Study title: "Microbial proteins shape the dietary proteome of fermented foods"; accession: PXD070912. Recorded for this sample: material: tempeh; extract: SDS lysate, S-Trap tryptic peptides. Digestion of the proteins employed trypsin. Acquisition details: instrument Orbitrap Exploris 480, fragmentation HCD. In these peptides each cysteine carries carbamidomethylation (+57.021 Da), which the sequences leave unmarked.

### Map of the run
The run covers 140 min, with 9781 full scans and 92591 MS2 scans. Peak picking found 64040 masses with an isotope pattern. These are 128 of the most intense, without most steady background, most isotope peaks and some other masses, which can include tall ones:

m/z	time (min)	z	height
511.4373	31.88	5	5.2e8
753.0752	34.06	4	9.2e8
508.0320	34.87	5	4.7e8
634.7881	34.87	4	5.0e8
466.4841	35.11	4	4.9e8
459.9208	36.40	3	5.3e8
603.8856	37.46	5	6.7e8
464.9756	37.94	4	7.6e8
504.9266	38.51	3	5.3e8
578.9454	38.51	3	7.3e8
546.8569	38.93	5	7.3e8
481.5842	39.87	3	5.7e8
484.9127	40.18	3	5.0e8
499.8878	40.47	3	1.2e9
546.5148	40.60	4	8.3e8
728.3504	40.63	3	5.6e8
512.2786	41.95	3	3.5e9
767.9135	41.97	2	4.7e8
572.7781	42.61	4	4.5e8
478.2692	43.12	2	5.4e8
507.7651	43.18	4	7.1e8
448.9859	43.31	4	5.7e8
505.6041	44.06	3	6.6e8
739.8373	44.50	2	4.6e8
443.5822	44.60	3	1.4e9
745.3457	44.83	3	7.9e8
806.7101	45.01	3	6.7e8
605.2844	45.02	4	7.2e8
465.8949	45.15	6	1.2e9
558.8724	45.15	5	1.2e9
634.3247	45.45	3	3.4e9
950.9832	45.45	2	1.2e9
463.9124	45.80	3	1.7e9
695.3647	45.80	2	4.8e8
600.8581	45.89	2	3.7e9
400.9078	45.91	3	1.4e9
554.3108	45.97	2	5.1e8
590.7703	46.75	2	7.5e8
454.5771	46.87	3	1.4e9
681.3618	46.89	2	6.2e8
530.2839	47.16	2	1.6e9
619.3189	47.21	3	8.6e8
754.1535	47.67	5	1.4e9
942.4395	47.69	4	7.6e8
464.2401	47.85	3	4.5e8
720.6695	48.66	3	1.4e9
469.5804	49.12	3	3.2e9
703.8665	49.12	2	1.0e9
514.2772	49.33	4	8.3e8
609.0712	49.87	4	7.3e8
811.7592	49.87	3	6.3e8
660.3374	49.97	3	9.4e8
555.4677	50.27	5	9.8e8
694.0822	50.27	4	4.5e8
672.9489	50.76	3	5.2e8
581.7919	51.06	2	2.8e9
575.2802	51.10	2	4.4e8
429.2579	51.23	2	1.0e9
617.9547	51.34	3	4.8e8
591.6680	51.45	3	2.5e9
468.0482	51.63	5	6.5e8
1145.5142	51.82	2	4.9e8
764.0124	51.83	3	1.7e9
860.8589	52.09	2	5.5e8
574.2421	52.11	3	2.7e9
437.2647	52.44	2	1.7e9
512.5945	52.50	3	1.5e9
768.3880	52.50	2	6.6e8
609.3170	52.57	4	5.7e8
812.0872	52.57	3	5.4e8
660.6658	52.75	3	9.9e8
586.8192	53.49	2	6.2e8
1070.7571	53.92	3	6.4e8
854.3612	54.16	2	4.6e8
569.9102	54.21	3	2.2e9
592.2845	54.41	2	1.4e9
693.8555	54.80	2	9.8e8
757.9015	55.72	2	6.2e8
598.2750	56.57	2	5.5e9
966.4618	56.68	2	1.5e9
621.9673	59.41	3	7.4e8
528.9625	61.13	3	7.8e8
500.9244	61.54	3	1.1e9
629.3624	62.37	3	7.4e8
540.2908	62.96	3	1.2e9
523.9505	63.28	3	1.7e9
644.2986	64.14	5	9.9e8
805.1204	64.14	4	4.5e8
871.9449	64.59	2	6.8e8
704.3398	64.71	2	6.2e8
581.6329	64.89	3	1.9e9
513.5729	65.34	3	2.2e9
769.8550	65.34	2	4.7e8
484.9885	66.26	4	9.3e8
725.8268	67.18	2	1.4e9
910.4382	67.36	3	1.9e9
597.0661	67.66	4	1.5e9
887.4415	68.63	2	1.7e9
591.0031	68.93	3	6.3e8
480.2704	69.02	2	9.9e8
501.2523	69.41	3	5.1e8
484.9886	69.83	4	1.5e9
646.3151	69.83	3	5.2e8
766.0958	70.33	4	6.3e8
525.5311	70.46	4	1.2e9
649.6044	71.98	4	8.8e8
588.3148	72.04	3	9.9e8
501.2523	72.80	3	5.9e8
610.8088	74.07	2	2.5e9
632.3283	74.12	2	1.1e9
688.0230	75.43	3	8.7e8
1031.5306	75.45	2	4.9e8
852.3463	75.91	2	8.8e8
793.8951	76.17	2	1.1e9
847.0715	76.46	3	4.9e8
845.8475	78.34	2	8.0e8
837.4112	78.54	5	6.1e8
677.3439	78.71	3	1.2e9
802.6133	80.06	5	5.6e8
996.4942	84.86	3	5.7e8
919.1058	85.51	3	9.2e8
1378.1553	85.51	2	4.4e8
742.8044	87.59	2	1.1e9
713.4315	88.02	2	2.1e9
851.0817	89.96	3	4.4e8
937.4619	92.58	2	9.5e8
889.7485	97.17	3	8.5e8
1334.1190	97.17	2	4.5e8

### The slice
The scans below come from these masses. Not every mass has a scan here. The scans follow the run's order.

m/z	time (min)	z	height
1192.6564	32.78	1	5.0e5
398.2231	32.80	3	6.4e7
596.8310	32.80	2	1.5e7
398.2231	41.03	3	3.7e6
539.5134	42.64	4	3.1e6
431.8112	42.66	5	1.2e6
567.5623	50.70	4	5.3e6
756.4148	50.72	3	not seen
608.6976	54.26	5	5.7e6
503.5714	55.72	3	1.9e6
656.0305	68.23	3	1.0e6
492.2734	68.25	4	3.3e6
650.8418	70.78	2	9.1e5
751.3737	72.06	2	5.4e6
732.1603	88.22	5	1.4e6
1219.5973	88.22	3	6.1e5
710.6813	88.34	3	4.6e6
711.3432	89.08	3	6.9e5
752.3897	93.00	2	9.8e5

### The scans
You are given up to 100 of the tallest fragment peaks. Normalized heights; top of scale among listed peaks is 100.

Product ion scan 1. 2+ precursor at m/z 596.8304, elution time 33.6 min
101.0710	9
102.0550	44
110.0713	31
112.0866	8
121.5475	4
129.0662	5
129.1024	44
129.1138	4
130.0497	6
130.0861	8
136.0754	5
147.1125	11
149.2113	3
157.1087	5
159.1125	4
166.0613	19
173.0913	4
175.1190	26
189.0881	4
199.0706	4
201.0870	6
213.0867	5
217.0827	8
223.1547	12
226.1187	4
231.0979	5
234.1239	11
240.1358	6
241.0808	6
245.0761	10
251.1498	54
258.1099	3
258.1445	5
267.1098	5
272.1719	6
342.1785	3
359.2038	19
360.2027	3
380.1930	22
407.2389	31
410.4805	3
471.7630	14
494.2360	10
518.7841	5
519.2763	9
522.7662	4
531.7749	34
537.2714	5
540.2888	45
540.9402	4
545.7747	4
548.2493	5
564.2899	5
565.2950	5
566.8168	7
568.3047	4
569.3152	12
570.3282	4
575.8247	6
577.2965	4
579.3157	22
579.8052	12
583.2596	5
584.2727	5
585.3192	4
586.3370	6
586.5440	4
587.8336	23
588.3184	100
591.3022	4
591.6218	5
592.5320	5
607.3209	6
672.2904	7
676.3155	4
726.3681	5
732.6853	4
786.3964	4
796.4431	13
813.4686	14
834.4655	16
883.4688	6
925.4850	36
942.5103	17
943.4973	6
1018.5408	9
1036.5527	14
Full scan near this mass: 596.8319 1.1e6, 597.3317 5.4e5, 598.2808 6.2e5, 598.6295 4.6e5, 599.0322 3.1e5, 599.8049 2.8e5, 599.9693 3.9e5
Fragment matches:
588.3184 → precursor-NH3++
251.1498 → b2
540.2888 → y9++
102.0550 → imm(E)
925.4850 → y8-NH3
531.7749 → y9-NH3++
110.0713 → imm(H)
407.2389 → y7++
175.1190 → y1
380.1930 → b3
359.2038 → y3
942.5103 → y8
834.4655 → b7
471.7630 → y8++
813.4686 → y7
796.4431 → y7-NH3
569.3152 → y5-NH3
223.1547 → a2
494.2360 → b4
1018.5408 → b9
112.0866 → imm(R-NH3)
586.3370 → y5
607.3209 → b5
157.1087 → y1-H2O
267.1098 → int(HE)
129.1138 → imm(R)
342.1785 → y3-NH3
Candidates, best first: {"LHENIARPSR": "99%"}

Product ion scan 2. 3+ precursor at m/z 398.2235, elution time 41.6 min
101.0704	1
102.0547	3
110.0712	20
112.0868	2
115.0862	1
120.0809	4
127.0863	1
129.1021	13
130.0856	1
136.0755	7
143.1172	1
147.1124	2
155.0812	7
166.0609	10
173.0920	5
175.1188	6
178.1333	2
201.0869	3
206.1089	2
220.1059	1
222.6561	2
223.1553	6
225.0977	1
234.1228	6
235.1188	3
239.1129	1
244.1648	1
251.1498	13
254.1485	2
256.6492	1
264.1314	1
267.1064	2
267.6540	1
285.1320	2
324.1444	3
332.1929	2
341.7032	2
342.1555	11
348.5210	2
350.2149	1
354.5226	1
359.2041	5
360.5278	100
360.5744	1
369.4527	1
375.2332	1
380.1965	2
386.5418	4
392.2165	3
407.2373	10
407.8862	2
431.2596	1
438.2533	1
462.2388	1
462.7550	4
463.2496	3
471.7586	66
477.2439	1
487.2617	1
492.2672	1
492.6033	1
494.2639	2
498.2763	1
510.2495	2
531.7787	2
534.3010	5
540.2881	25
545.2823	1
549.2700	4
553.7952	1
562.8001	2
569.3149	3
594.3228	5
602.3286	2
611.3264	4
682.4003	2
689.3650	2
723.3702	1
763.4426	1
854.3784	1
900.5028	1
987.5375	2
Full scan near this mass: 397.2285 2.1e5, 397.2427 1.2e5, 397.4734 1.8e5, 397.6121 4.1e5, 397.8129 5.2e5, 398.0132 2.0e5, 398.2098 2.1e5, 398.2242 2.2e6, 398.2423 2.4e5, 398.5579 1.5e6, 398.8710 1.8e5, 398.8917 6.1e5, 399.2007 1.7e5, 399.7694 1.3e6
The same neutral mass as scan 1, in a different charge state, but 8 min later. Shared peaks include scan 1's b2, b3, y1, y3, y7++, y8++ and y9++.
Fragment matches:
360.5278 → y9+++
471.7586 → y8++
540.2881 → y9++
110.0712 → imm(H)
251.1498 → b2
407.2373 → y7++
223.1553 → a2
175.1188 → y1
359.2041 → y3
462.7550 → y8-H2O++
102.0547 → imm(E)
463.2496 → y8-NH3++
569.3149 → y5-NH3
392.2165 → precursor-H2O+++
531.7787 → y9-NH3++
341.7032 → y6-NH3++
112.0868 → imm(R-NH3)
682.4003 → y6-NH3
380.1965 → b3
498.2763 → y4-NH3
350.2149 → y6++
Candidates, best first: {"LHENIARPSR": "99%"}
Probable co-eluting peptide: HFGPAPGVPHSHTKPYVR (5+, m/z 397.61): b2 285.1320, b3 342.1555, y4 534.3010, y6 763.4426, y7 900.5028, y8 987.5375

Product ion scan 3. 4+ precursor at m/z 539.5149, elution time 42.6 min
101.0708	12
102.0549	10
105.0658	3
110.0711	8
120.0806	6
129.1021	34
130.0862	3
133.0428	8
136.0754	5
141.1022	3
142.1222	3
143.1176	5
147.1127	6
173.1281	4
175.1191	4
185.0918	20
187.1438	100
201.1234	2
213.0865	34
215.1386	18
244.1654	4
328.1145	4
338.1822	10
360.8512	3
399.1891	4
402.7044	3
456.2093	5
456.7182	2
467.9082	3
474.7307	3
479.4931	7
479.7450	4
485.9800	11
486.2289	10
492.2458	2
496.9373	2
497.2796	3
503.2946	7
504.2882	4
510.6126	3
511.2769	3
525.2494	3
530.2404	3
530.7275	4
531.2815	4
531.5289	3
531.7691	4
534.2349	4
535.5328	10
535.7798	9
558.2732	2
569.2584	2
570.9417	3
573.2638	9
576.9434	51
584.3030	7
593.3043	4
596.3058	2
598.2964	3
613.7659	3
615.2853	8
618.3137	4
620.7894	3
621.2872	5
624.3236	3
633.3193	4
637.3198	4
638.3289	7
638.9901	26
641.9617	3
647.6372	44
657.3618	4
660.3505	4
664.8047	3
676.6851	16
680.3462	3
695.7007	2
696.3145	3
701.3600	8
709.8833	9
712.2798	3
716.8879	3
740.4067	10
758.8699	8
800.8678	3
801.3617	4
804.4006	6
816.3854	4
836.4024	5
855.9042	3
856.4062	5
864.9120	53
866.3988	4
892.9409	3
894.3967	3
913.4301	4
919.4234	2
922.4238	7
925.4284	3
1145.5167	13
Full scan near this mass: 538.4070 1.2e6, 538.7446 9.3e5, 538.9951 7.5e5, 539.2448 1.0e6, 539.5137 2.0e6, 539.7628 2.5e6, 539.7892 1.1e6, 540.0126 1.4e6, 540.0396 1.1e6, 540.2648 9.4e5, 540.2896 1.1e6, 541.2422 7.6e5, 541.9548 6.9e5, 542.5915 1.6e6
Fragment matches:
187.1438 → a2
864.9120 → y14++
576.9434 → y14+++
647.6372 → y16+++
129.1021 → y1-H2O
213.0865 → int(PD)
185.0918 → int(PD-CO)
215.1386 → b2
1145.5167 → y9
485.9800 → y16++++
486.2289 → y16++++ iso1
102.0549 → imm(E)
573.2638 → y9++
615.2853 → y15+++
701.3600 → y11++
758.8699 → y12++
922.4238 → y15++
503.2946 → y4
584.3030 → int(PDDKK)
147.1127 → y1
804.4006 → y6
621.2872 → b6-H2O
856.4062 → y14-NH3++
456.2093 → int(PDDK)
816.3854 → y13++
618.3137 → y5
328.1145 → int(DPD)
402.7044 → y6++
855.9042 → y14-H2O++
467.9082 → y11+++
130.0862 → y1-NH3
201.1234 → y2-NH3
919.4234 → y7
Candidates, best first: {"TIPDPDDKKPEDWDERAK": "99%"}

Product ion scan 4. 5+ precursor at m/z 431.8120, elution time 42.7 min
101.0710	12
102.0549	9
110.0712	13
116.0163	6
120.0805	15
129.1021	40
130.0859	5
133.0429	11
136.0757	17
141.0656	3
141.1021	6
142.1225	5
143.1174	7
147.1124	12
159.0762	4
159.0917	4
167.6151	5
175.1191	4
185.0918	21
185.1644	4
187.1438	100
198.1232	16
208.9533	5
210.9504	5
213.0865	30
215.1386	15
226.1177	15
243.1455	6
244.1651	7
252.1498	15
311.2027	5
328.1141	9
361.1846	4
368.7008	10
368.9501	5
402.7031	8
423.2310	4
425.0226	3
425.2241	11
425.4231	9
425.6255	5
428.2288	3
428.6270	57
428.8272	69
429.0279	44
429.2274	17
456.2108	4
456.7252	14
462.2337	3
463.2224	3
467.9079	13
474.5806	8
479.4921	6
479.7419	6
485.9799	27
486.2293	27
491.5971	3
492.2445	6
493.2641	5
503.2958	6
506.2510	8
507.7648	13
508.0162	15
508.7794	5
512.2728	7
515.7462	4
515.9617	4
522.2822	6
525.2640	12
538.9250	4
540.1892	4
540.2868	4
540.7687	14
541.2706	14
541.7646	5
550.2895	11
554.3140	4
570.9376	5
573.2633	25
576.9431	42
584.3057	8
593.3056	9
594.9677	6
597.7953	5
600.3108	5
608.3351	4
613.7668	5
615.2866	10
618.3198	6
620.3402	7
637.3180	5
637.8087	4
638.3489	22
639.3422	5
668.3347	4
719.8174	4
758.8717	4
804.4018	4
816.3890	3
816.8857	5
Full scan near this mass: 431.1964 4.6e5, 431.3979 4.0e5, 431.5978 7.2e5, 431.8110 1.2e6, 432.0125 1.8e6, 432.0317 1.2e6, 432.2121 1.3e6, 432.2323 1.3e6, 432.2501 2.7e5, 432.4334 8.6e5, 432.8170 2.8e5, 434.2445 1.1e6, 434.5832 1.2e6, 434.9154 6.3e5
The same neutral mass as scan 3, in a different charge state and at about the same time. Shared peaks include scan 3's y6, y6++, y9++, y11+++, y12++, y13++, y14+++ and y15+++.
Fragment matches:
187.1438 → a2
576.9431 → y14+++
129.1021 → y1-H2O
573.2633 → y9++
215.1386 → b2
252.1498 → y4++
467.9079 → y11+++
147.1124 → y1
615.2866 → y15+++
328.1141 → int(DPD)
102.0549 → imm(E)
506.2510 → y12+++
402.7031 → y6++
584.3057 → int(PDDKK)
618.3198 → y5
503.2958 → y4
243.1455 → y4-H2O++
130.0859 → y1-NH3
816.8857 → y13++ iso1
600.3108 → y5-H2O
456.2108 → int(PDDK)
159.0917 → imm(W)
540.1892 → int(PDPDD)
804.4018 → y6
758.8717 → y12++
816.3890 → y13++
Candidates, best first: {"TIPDPDDKKPEDWDERAK": "99%"}

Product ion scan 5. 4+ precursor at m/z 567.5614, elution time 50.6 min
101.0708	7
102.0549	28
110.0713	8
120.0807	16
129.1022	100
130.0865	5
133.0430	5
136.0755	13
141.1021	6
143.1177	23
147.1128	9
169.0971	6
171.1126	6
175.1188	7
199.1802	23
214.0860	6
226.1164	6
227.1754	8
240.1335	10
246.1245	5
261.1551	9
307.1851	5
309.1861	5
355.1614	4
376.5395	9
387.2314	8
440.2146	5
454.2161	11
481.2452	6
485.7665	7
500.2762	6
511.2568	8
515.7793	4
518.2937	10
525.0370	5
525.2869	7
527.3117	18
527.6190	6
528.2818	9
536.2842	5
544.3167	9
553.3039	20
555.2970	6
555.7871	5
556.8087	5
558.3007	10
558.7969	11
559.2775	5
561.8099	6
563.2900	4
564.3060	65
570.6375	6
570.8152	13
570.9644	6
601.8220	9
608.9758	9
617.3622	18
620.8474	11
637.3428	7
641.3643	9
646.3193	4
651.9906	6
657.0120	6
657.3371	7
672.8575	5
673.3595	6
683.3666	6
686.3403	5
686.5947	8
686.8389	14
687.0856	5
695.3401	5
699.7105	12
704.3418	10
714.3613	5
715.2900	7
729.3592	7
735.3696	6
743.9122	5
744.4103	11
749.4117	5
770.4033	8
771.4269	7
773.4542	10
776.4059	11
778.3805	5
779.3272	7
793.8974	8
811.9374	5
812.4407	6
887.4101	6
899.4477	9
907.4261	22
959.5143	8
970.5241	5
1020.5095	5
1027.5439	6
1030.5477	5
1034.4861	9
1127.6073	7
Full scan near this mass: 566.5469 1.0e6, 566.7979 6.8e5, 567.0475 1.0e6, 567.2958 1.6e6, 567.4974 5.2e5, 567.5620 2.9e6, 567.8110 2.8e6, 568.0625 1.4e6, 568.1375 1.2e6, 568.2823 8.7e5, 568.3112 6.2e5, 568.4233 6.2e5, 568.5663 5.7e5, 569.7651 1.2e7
Fragment matches:
129.1022 → y1-H2O
564.3060 → y11++
102.0549 → imm(E)
143.1177 → a2
553.3039 → y20++++
617.3622 → y5
570.8152 → b10++
699.7105 → y19+++
776.4059 → b15++
620.8474 → y12++
773.4542 → y7
518.2937 → y4
261.1551 → y2
147.1128 → y1
899.4477 → b8
641.3643 → b6
528.2818 → b5
376.5395 → y11+++
511.2568 → b5-NH3
387.2314 → y7++
959.5143 → y9
770.4033 → b7
525.2869 → y19++++ iso1
1127.6073 → y11
1027.5439 → b9
683.3666 → b13++
657.0120 → y18+++
555.2970 → y11-H2O++
226.1164 → int(PAG)
500.2762 → y4-H2O
561.8099 → b10-H2O++
171.1126 → b2
141.1021 → b3-H2O++
309.1861 → y5++
555.7871 → y11-NH3++
130.0865 → y1-NH3
1030.5477 → y10
749.4117 → y14++
525.0370 → y19++++
355.1614 → int(PAGE)
515.7793 → y10++
Candidates, best first: {"GLKDNIEEKLPAGEGVVKENK": "99%"}

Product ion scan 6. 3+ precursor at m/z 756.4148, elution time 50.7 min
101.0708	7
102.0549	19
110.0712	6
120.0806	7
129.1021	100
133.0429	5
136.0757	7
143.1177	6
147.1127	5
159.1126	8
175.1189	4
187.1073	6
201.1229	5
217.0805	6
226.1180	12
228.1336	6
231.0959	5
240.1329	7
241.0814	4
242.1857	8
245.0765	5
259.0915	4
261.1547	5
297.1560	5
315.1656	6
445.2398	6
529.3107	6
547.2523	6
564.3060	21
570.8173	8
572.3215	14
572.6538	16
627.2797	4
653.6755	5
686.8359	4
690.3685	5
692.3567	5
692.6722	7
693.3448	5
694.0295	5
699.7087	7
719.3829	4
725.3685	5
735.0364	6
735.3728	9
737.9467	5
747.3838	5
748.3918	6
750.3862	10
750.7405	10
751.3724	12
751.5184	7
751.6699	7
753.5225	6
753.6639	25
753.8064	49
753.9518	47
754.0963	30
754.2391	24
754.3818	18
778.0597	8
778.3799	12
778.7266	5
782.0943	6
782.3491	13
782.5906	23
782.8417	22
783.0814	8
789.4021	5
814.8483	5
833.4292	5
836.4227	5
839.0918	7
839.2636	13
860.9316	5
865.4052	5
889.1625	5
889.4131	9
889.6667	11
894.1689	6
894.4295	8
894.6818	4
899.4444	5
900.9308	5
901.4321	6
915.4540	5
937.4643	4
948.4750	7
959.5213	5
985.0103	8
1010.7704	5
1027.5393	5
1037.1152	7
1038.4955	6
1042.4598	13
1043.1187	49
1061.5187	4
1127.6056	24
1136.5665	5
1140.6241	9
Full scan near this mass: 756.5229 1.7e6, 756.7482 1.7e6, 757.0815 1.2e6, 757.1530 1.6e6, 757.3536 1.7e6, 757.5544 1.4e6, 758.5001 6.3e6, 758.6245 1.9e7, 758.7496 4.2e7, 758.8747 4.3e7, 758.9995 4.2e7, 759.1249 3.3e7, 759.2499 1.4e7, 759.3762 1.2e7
The same neutral mass as scan 5, in a different charge state and at about the same time. Shared peaks include that scan's b9, b10++, y1, y2, y9, y11, y11++ and y19+++.
Fragment matches:
129.1021 → y1-H2O
1127.6056 → y11
564.3060 → y11++
102.0549 → imm(E)
750.7405 → precursor-NH3+++
1140.6241 → b10
570.8173 → b10++
985.0103 → y18++
699.7087 → y19+++
143.1177 → a2
959.5213 → y9
261.1547 → y2
1027.5393 → b9
147.1127 → y1
899.4444 → b8
Candidates, best first: {"GLKDNIEEKLPAGEGVVKENK": "90%"}

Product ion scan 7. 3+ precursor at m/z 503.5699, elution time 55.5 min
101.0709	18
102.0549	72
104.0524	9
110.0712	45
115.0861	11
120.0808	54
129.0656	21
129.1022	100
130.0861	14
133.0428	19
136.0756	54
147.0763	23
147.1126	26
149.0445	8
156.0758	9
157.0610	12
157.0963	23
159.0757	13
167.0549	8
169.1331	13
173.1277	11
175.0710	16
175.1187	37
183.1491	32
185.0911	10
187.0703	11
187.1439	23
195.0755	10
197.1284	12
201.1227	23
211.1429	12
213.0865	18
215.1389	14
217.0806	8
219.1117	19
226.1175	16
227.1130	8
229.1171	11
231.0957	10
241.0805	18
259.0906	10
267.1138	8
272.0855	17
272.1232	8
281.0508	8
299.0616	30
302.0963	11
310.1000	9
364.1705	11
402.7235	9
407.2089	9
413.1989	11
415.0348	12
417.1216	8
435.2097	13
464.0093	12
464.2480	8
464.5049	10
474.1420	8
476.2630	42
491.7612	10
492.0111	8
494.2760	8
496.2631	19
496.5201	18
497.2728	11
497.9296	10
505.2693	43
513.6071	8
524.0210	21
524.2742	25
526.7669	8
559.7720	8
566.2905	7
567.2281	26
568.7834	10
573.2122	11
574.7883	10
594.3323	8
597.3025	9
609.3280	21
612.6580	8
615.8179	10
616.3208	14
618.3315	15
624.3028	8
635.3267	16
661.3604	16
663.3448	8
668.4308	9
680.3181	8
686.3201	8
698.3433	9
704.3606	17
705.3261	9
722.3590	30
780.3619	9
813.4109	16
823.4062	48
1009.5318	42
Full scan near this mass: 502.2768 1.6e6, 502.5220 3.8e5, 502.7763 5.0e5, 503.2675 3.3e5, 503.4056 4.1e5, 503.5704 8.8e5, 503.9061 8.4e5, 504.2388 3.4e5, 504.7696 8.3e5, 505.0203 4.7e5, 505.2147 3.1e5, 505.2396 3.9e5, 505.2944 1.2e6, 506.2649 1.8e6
Fragment matches:
129.1022 → a2
823.4062 → y8
110.0712 → imm(H)
722.3590 → y7
157.0963 → b2
635.3267 → y6
435.2097 → y4
302.0963 → int(DAD)
573.2122 → b6
364.1705 → y3
413.1989 → y12+++
156.0758 → y1
705.3261 → y14++
272.1232 → b3
417.1216 → int(DADD)
227.1130 → y2
Candidates, best first: {"VGDADDITSSLAHAH": "99%"}

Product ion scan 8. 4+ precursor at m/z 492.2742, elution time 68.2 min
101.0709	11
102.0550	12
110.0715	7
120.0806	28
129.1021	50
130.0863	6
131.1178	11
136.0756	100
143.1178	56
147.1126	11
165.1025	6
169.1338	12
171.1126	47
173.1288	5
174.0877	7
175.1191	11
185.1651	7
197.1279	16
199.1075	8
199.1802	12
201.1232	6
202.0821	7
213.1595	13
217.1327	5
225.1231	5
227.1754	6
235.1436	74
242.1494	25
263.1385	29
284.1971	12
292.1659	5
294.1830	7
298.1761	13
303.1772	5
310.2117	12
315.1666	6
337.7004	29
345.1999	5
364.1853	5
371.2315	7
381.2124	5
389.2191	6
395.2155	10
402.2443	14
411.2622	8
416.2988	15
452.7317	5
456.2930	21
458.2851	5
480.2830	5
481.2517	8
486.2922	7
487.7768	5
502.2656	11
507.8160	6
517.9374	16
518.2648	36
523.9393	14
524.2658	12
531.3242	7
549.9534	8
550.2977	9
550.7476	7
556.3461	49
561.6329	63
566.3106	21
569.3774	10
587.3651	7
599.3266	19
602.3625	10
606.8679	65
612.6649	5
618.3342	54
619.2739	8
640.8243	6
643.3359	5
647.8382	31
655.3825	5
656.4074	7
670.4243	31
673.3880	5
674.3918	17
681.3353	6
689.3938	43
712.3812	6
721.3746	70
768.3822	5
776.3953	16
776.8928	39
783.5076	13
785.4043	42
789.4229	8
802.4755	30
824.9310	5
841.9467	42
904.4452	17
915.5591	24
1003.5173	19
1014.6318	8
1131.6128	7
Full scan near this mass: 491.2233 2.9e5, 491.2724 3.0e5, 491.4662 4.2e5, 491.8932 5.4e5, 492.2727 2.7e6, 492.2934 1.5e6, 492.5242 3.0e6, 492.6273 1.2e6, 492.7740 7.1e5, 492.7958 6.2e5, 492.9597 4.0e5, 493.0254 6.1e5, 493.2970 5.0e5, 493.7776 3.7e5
Fragment matches:
136.0756 → imm(Y)
721.3746 → y12++
561.6329 → y14+++
143.1178 → a2
618.3342 → y16+++
171.1126 → b2
785.4043 → y13++
841.9467 → y14++
776.8928 → y13-NH3++
647.8382 → y11++
337.7004 → y6++
120.0806 → imm(F)
242.1494 → int(LQ)
566.3106 → y10++
1003.5173 → y9
599.3266 → y15+++
674.3918 → y6
904.4452 → y8
776.3953 → y13-H2O++
402.2443 → y3
523.9393 → y13+++
199.1802 → int(IL-CO)
284.1971 → b3
502.2656 → y9++
175.1191 → y1
101.0709 → imm(Q)
395.2155 → y7++
789.4229 → y7
481.2517 → y12+++
587.3651 → y5
294.1830 → y5++
1131.6128 → y10
227.1754 → int(IL)
389.2191 → int(LQF)
292.1659 → int(YK)
303.1772 → y2
452.7317 → y8++
655.3825 → b6-NH3
487.7768 → precursor-H2O++++
Candidates, best first: {"LGILQFYKVDDSGKVQR": "99%"}
Probable co-eluting peptide: YVTPVLLSADIRK (3+, m/z 492.29): y1 147.1126, b2 263.1385, b3 364.1853, y3 416.2988, y4 531.3242, y5 602.3625, b6 673.3880, y6 689.3938, y7 802.4755, y8 915.5591, y9 1014.6318

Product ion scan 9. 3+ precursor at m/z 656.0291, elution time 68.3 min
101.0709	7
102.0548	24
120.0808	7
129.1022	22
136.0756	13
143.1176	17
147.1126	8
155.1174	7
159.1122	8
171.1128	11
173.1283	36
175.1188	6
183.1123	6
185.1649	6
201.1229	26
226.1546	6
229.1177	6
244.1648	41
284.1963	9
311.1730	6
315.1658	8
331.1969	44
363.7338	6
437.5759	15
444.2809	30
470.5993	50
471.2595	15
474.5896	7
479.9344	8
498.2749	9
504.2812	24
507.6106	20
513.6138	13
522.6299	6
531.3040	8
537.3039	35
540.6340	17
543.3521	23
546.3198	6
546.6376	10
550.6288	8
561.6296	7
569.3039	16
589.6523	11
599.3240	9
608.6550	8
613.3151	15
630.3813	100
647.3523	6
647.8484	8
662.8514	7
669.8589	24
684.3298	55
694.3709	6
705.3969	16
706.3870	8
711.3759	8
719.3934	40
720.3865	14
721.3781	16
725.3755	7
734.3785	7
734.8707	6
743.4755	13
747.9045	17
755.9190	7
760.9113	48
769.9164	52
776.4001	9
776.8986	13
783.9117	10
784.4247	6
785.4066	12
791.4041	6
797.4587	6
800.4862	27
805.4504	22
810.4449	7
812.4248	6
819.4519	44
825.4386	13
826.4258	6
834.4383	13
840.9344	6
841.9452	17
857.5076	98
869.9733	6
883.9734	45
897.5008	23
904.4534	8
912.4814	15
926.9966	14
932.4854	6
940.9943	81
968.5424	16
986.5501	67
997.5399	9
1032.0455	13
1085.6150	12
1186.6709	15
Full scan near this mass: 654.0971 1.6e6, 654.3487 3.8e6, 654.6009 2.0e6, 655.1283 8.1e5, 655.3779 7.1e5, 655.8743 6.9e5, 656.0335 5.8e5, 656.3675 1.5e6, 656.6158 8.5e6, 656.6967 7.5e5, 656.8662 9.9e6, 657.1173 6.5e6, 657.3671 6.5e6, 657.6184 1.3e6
Same neutral mass as scan 8, in a different charge state and at about the same time. Recurring here: scan 8's y1, y8, y11++, y12++, y13++, y14++, y14+++ and y15+++.
Fragment matches:
841.9452 → y14++
143.1176 → a2
721.3781 → y12++
926.9966 → y16++
776.8986 → y13-NH3++
136.0756 → imm(Y)
785.4066 → y13++
171.1128 → b2
776.4001 → y13-H2O++
284.1963 → b3
599.3240 → y15+++
647.8484 → y11++
904.4534 → y8
120.0808 → imm(F)
561.6296 → y14+++
101.0709 → imm(Q)
175.1188 → y1
Candidates, best first: {"LGILQFYKVDDSGKVQR": "90%"}
Probable co-eluting peptide: LRSPDDERKQIVTVEGGLSVISPK (4+, m/z 656.62): y1 147.1126, y2 244.1648, y3 331.1969, y4 444.2809, y5 543.3521, b5 569.3039, y6 630.3813, b6 684.3298, y8 800.4862, y9 857.5076, y10 986.5501, y11 1085.6150, y12 1186.6709

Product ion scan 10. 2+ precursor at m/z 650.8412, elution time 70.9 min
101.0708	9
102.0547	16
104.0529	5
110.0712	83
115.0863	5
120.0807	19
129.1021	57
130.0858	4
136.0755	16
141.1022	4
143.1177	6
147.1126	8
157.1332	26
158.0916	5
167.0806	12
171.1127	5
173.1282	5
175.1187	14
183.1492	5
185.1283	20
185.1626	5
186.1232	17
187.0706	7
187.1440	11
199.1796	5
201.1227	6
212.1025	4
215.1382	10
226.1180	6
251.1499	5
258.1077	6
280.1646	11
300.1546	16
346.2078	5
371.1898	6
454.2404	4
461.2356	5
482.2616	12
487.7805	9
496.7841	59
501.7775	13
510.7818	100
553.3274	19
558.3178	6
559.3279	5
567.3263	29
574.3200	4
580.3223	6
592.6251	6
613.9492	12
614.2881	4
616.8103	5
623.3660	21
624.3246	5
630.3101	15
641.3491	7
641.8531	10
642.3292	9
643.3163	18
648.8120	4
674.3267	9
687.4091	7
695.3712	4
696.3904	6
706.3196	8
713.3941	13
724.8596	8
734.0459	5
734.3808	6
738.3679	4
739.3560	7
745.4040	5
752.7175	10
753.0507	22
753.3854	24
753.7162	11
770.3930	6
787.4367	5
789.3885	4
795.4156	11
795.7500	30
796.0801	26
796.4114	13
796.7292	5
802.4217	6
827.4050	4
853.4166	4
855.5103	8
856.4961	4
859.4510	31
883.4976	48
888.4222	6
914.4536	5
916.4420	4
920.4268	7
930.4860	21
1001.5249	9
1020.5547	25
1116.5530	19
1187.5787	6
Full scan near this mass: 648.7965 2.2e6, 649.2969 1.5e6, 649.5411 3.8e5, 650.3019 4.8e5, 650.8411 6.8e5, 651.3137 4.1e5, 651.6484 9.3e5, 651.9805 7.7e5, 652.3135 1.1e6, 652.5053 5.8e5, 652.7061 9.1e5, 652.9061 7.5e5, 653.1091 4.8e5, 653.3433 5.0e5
Fragment matches:
129.1021 → y1-H2O
859.4510 → y9
157.1332 → a2
930.4860 → y10
185.1283 → b2
1116.5530 → y12
186.1232 → y2-H2O
300.1546 → b3
1001.5249 → y11
642.3292 → precursor-NH3++
147.1126 → y1
687.4091 → y7
371.1898 → b4
1187.5787 → y13
802.4217 → y8
461.2356 → y5
346.2078 → y4
130.0858 → y1-NH3
574.3200 → y6
Candidates, best first: {"LADAAGDLLDAAGK": "99%"}

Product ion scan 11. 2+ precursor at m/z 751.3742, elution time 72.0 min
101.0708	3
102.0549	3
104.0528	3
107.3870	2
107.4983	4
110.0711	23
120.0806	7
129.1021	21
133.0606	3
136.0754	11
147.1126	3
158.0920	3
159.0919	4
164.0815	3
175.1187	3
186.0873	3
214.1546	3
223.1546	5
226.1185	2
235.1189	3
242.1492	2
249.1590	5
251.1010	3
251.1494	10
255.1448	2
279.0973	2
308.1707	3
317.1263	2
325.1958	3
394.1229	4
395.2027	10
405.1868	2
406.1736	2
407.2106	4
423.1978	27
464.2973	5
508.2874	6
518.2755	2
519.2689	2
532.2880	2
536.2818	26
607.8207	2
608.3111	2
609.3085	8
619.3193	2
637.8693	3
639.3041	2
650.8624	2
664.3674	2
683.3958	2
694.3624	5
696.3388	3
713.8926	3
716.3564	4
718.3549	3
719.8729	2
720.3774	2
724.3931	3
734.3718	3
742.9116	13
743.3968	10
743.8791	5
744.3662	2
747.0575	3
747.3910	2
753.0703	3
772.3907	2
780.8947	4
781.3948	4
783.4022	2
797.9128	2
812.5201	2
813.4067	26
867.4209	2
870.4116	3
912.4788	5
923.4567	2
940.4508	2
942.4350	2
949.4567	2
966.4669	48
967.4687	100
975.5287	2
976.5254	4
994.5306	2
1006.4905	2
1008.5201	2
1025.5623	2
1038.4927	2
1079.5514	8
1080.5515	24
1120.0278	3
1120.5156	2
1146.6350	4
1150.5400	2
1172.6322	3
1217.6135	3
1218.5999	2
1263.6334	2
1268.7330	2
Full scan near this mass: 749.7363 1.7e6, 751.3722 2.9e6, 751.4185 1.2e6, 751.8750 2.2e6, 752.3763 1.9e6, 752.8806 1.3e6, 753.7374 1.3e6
Fragment matches:
966.4669 → y8
423.1978 → b4
536.2818 → b5
110.0711 → imm(H)
136.0754 → imm(Y)
395.2027 → a4
1079.5514 → y9
508.2874 → a5
308.1707 → int(GLH)
175.1187 → y1
158.0920 → y1-NH3
406.1736 → b4-NH3
255.1448 → y2-NH3
405.1868 → b4-H2O
619.3193 → y5
518.2755 → b5-H2O
532.2880 → y4
Candidates, best first: {"N[+0.9840]GLHLPSYSPYPR": "45%"}

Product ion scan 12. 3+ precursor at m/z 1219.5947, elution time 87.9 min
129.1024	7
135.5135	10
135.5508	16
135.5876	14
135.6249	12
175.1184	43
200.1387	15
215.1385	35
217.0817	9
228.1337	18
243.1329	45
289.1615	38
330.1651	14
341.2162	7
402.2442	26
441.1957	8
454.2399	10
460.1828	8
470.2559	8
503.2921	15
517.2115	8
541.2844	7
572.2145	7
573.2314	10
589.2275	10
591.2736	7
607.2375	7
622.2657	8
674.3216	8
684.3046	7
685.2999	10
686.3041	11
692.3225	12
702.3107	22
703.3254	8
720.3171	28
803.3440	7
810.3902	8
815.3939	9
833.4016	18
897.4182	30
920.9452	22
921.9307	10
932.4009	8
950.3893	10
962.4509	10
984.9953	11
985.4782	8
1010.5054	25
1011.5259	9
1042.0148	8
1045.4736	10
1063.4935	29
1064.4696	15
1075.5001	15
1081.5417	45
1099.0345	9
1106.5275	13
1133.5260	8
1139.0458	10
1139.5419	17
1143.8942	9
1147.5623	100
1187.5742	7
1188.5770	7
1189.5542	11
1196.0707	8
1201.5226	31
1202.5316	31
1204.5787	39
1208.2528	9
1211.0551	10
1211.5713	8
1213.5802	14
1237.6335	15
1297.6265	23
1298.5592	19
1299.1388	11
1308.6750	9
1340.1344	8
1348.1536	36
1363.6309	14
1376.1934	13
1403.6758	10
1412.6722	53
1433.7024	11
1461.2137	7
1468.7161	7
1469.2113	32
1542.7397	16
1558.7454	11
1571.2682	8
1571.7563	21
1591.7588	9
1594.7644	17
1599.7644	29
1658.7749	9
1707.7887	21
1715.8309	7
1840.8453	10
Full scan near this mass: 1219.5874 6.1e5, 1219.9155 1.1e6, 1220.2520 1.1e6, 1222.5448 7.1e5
Fragment matches:
175.1184 → y1
228.1337 → b2
200.1387 → a2
1213.5802 → precursor-H2O+++
1376.1934 → y23++
1558.7454 → y26++
1433.7024 → y24++
1143.8942 → y29+++
1658.7749 → y28++
470.2559 → b4
341.2162 → b3
Candidates, best first: {"NILEASYDTKFEEINKVLFGREEGQQQGEER": "60%"}

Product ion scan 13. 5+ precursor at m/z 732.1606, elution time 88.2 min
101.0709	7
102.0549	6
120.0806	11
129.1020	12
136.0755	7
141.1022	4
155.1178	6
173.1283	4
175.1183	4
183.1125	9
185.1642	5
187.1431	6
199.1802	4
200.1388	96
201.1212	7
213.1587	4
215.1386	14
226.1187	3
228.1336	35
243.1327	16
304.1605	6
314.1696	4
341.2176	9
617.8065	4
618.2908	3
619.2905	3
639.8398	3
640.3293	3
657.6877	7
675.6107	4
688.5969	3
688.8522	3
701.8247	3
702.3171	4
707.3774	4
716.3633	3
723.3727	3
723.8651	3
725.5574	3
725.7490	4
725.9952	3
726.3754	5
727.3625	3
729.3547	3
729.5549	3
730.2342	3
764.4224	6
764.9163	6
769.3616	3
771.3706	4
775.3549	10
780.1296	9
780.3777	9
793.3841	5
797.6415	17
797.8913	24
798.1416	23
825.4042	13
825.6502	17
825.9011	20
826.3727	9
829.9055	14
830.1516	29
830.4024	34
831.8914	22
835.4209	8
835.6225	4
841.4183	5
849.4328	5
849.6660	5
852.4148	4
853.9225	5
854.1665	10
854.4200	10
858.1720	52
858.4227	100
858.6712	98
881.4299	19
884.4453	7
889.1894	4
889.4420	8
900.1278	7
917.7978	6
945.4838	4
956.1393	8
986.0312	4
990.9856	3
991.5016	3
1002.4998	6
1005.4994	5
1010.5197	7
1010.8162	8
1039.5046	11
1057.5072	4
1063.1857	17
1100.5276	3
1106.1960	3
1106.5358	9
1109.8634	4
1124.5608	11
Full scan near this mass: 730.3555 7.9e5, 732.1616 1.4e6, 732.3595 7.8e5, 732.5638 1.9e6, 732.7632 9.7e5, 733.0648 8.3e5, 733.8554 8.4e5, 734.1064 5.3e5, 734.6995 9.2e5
Fragment matches:
200.1388 → a2
228.1336 → b2
831.8914 → y14++
881.4299 → y15++
1063.1857 → y27+++
1039.5046 → y26+++
120.0806 → imm(F)
775.3549 → y13++
1106.5358 → y28+++ iso1
341.2176 → b3
956.1393 → y24+++
101.0709 → imm(Q)
136.0755 → imm(Y)
1002.4998 → y17++
102.0549 → imm(E)
917.7978 → y23+++
304.1605 → y2
841.4183 → y21+++
945.4838 → y16++
314.1696 → int(LEA)
175.1183 → y1
701.8247 → y12++
1106.1960 → y28+++
618.2908 → y5
Candidates, best first: {"NILEASYDTKFEEINKVLFGREEGQQQGEER": "99%"}

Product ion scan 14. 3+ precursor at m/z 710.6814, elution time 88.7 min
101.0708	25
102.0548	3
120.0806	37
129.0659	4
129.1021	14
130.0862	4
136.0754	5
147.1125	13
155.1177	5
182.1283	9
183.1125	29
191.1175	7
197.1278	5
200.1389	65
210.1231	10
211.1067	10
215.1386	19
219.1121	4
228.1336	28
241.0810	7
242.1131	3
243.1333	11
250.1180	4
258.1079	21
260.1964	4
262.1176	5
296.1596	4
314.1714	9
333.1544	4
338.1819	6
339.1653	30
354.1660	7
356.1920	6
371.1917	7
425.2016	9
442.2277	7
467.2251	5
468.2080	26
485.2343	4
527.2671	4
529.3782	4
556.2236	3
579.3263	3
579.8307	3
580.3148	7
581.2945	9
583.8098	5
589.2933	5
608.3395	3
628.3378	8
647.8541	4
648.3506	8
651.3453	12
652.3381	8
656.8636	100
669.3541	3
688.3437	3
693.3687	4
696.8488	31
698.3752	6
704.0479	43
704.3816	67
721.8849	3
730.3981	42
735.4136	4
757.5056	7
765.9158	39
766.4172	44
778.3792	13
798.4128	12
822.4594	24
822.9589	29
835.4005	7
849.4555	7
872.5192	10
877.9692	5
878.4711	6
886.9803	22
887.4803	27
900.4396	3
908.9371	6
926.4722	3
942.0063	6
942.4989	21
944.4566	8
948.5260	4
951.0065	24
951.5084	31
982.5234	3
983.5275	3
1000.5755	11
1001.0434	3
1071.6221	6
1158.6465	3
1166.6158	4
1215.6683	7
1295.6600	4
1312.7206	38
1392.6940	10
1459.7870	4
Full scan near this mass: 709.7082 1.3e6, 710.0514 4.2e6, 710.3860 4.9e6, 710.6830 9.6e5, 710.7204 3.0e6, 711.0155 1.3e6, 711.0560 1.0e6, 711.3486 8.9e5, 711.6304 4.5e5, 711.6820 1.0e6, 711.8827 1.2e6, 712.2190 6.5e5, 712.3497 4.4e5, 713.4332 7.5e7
Fragment matches:
120.0806 → imm(F)
696.8488 → y12++
215.1386 → a2
129.1021 → y1-H2O
778.3792 → y13++
147.1125 → y1
243.1333 → b2
1392.6940 → y12
314.1714 → b3
944.4566 → y16++
835.4005 → b7
849.4555 → y7
908.9371 → y15++
136.0754 → imm(Y)
130.0862 → y1-NH3
296.1596 → b3-H2O
948.5260 → y8
735.4136 → y6
102.0548 → a1
579.3263 → y4
688.3437 → y12-NH3++
Candidates, best first: {"ELAFNYPSEMVNGVFERK": "98%"}

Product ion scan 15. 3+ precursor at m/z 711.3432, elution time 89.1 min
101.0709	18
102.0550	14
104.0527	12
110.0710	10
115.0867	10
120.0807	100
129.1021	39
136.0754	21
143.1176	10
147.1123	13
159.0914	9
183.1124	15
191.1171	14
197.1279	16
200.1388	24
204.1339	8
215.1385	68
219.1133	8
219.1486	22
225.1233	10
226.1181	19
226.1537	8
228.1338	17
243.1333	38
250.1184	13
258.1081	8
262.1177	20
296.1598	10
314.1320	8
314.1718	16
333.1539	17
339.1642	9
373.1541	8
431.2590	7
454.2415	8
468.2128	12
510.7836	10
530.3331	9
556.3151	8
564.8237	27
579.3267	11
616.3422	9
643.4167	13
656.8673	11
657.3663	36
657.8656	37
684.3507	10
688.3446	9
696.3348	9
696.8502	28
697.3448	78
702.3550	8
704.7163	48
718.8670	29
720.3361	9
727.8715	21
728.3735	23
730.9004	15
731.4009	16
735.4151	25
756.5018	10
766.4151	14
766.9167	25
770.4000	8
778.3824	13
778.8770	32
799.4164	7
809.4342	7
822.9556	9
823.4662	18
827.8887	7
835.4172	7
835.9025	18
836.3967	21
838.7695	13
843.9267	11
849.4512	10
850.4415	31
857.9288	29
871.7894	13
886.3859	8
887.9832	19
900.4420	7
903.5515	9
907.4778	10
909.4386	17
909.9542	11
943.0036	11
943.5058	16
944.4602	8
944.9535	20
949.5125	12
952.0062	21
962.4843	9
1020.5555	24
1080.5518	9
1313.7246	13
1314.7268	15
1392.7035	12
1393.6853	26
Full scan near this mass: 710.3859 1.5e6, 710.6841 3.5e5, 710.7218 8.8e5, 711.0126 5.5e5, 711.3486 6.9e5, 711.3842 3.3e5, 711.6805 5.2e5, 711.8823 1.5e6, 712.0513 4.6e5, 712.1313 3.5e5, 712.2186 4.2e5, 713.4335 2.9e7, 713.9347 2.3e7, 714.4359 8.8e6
Fragment matches:
120.0807 → imm(F)
697.3448 → y12++
215.1385 → a2
129.1021 → y1-H2O
243.1333 → b2
778.8770 → y13++
850.4415 → y7
1393.6853 → y12
735.4151 → y6
836.3967 → y14++ iso1
136.0754 → imm(Y)
944.9535 → y16++
835.9025 → y14++
333.1539 → int(AFN)
909.4386 → y15++
314.1718 → b3
102.0550 → a1
147.1123 → y1
949.5125 → y8
104.0527 → imm(M)
579.3267 → y4
296.1598 → b3-H2O
225.1233 → b2-H2O
720.3361 → b6-H2O
688.3446 → y12-H2O++
1080.5518 → y9
Candidates, best first: {"ELAFNYPSEMVN[+0.9840]GVFERK selected as M+1": "90%"}

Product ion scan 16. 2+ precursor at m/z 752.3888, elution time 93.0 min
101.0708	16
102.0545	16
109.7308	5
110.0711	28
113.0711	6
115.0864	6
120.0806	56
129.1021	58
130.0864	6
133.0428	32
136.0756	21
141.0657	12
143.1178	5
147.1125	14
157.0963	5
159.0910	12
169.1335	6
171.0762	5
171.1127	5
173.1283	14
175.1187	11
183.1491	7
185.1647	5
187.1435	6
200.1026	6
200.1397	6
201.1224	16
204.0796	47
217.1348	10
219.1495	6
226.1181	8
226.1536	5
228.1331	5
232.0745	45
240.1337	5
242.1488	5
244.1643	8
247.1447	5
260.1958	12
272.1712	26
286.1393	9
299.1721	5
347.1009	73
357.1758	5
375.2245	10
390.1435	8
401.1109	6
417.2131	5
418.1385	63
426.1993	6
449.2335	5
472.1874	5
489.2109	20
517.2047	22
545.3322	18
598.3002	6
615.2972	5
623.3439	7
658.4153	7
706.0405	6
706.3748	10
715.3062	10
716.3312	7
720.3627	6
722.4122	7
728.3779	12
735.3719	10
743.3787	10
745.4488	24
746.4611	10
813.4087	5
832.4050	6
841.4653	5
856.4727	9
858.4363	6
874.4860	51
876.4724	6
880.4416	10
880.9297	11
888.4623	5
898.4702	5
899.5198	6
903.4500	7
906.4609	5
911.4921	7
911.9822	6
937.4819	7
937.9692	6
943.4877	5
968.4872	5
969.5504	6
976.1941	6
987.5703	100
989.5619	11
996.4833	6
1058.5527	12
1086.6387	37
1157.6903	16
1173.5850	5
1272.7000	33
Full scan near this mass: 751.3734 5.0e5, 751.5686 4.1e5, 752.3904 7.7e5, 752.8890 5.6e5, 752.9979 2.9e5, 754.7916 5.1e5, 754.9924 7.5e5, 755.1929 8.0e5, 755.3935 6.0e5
Fragment matches:
987.5703 → y9
347.1009 → b3
418.1385 → b4
129.1021 → y1-H2O
874.4860 → y8
204.0796 → a2
232.0745 → b2
1086.6387 → y10
1272.7000 → y12
133.0428 → a1
745.4488 → y7
517.2047 → b5
489.2109 → a5
545.3322 → y5
201.1224 → int(SL)
102.0545 → imm(E)
147.1125 → y1
173.1283 → int(SL-CO)
260.1958 → y2
375.2245 → y3
743.3787 → precursor-H2O++
286.1393 → int(DAV)
856.4727 → y8-H2O
390.1435 → a4
658.4153 → y6
969.5504 → y9-H2O
130.0864 → y1-NH3
171.1127 → int(AV)
357.1758 → int(ADAV)
143.1178 → int(AV-CO)
Candidates, best first: {"CADAVIESLGLDIK": "99%"}

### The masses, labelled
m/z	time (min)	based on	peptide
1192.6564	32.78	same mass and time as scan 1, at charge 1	LHENIARPSR
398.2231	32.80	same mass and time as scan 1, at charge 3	LHENIARPSR
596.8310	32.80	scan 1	LHENIARPSR
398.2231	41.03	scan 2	LHENIARPSR
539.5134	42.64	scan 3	TIPDPDDKKPEDWDERAK
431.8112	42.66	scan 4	TIPDPDDKKPEDWDERAK
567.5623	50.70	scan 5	GLKDNIEEKLPAGEGVVKENK
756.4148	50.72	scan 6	GLKDNIEEKLPAGEGVVKENK
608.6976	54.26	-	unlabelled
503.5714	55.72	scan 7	VGDADDITSSLAHAH
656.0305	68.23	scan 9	LGILQFYKVDDSGKVQR
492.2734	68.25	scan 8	LGILQFYKVDDSGKVQR
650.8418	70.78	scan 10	LADAAGDLLDAAGK
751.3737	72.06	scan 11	N[+0.9840]GLHLPSYSPYPR (only a guess)
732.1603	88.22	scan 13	NILEASYDTKFEEINKVLFGREEGQQQGEER
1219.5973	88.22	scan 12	NILEASYDTKFEEINKVLFGREEGQQQGEER (uncertain)
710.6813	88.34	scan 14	ELAFNYPSEMVNGVFERK
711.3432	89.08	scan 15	ELAFNYPSEMVN[+0.9840]GVFERK selected as M+1
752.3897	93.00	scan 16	CADAVIESLGLDIK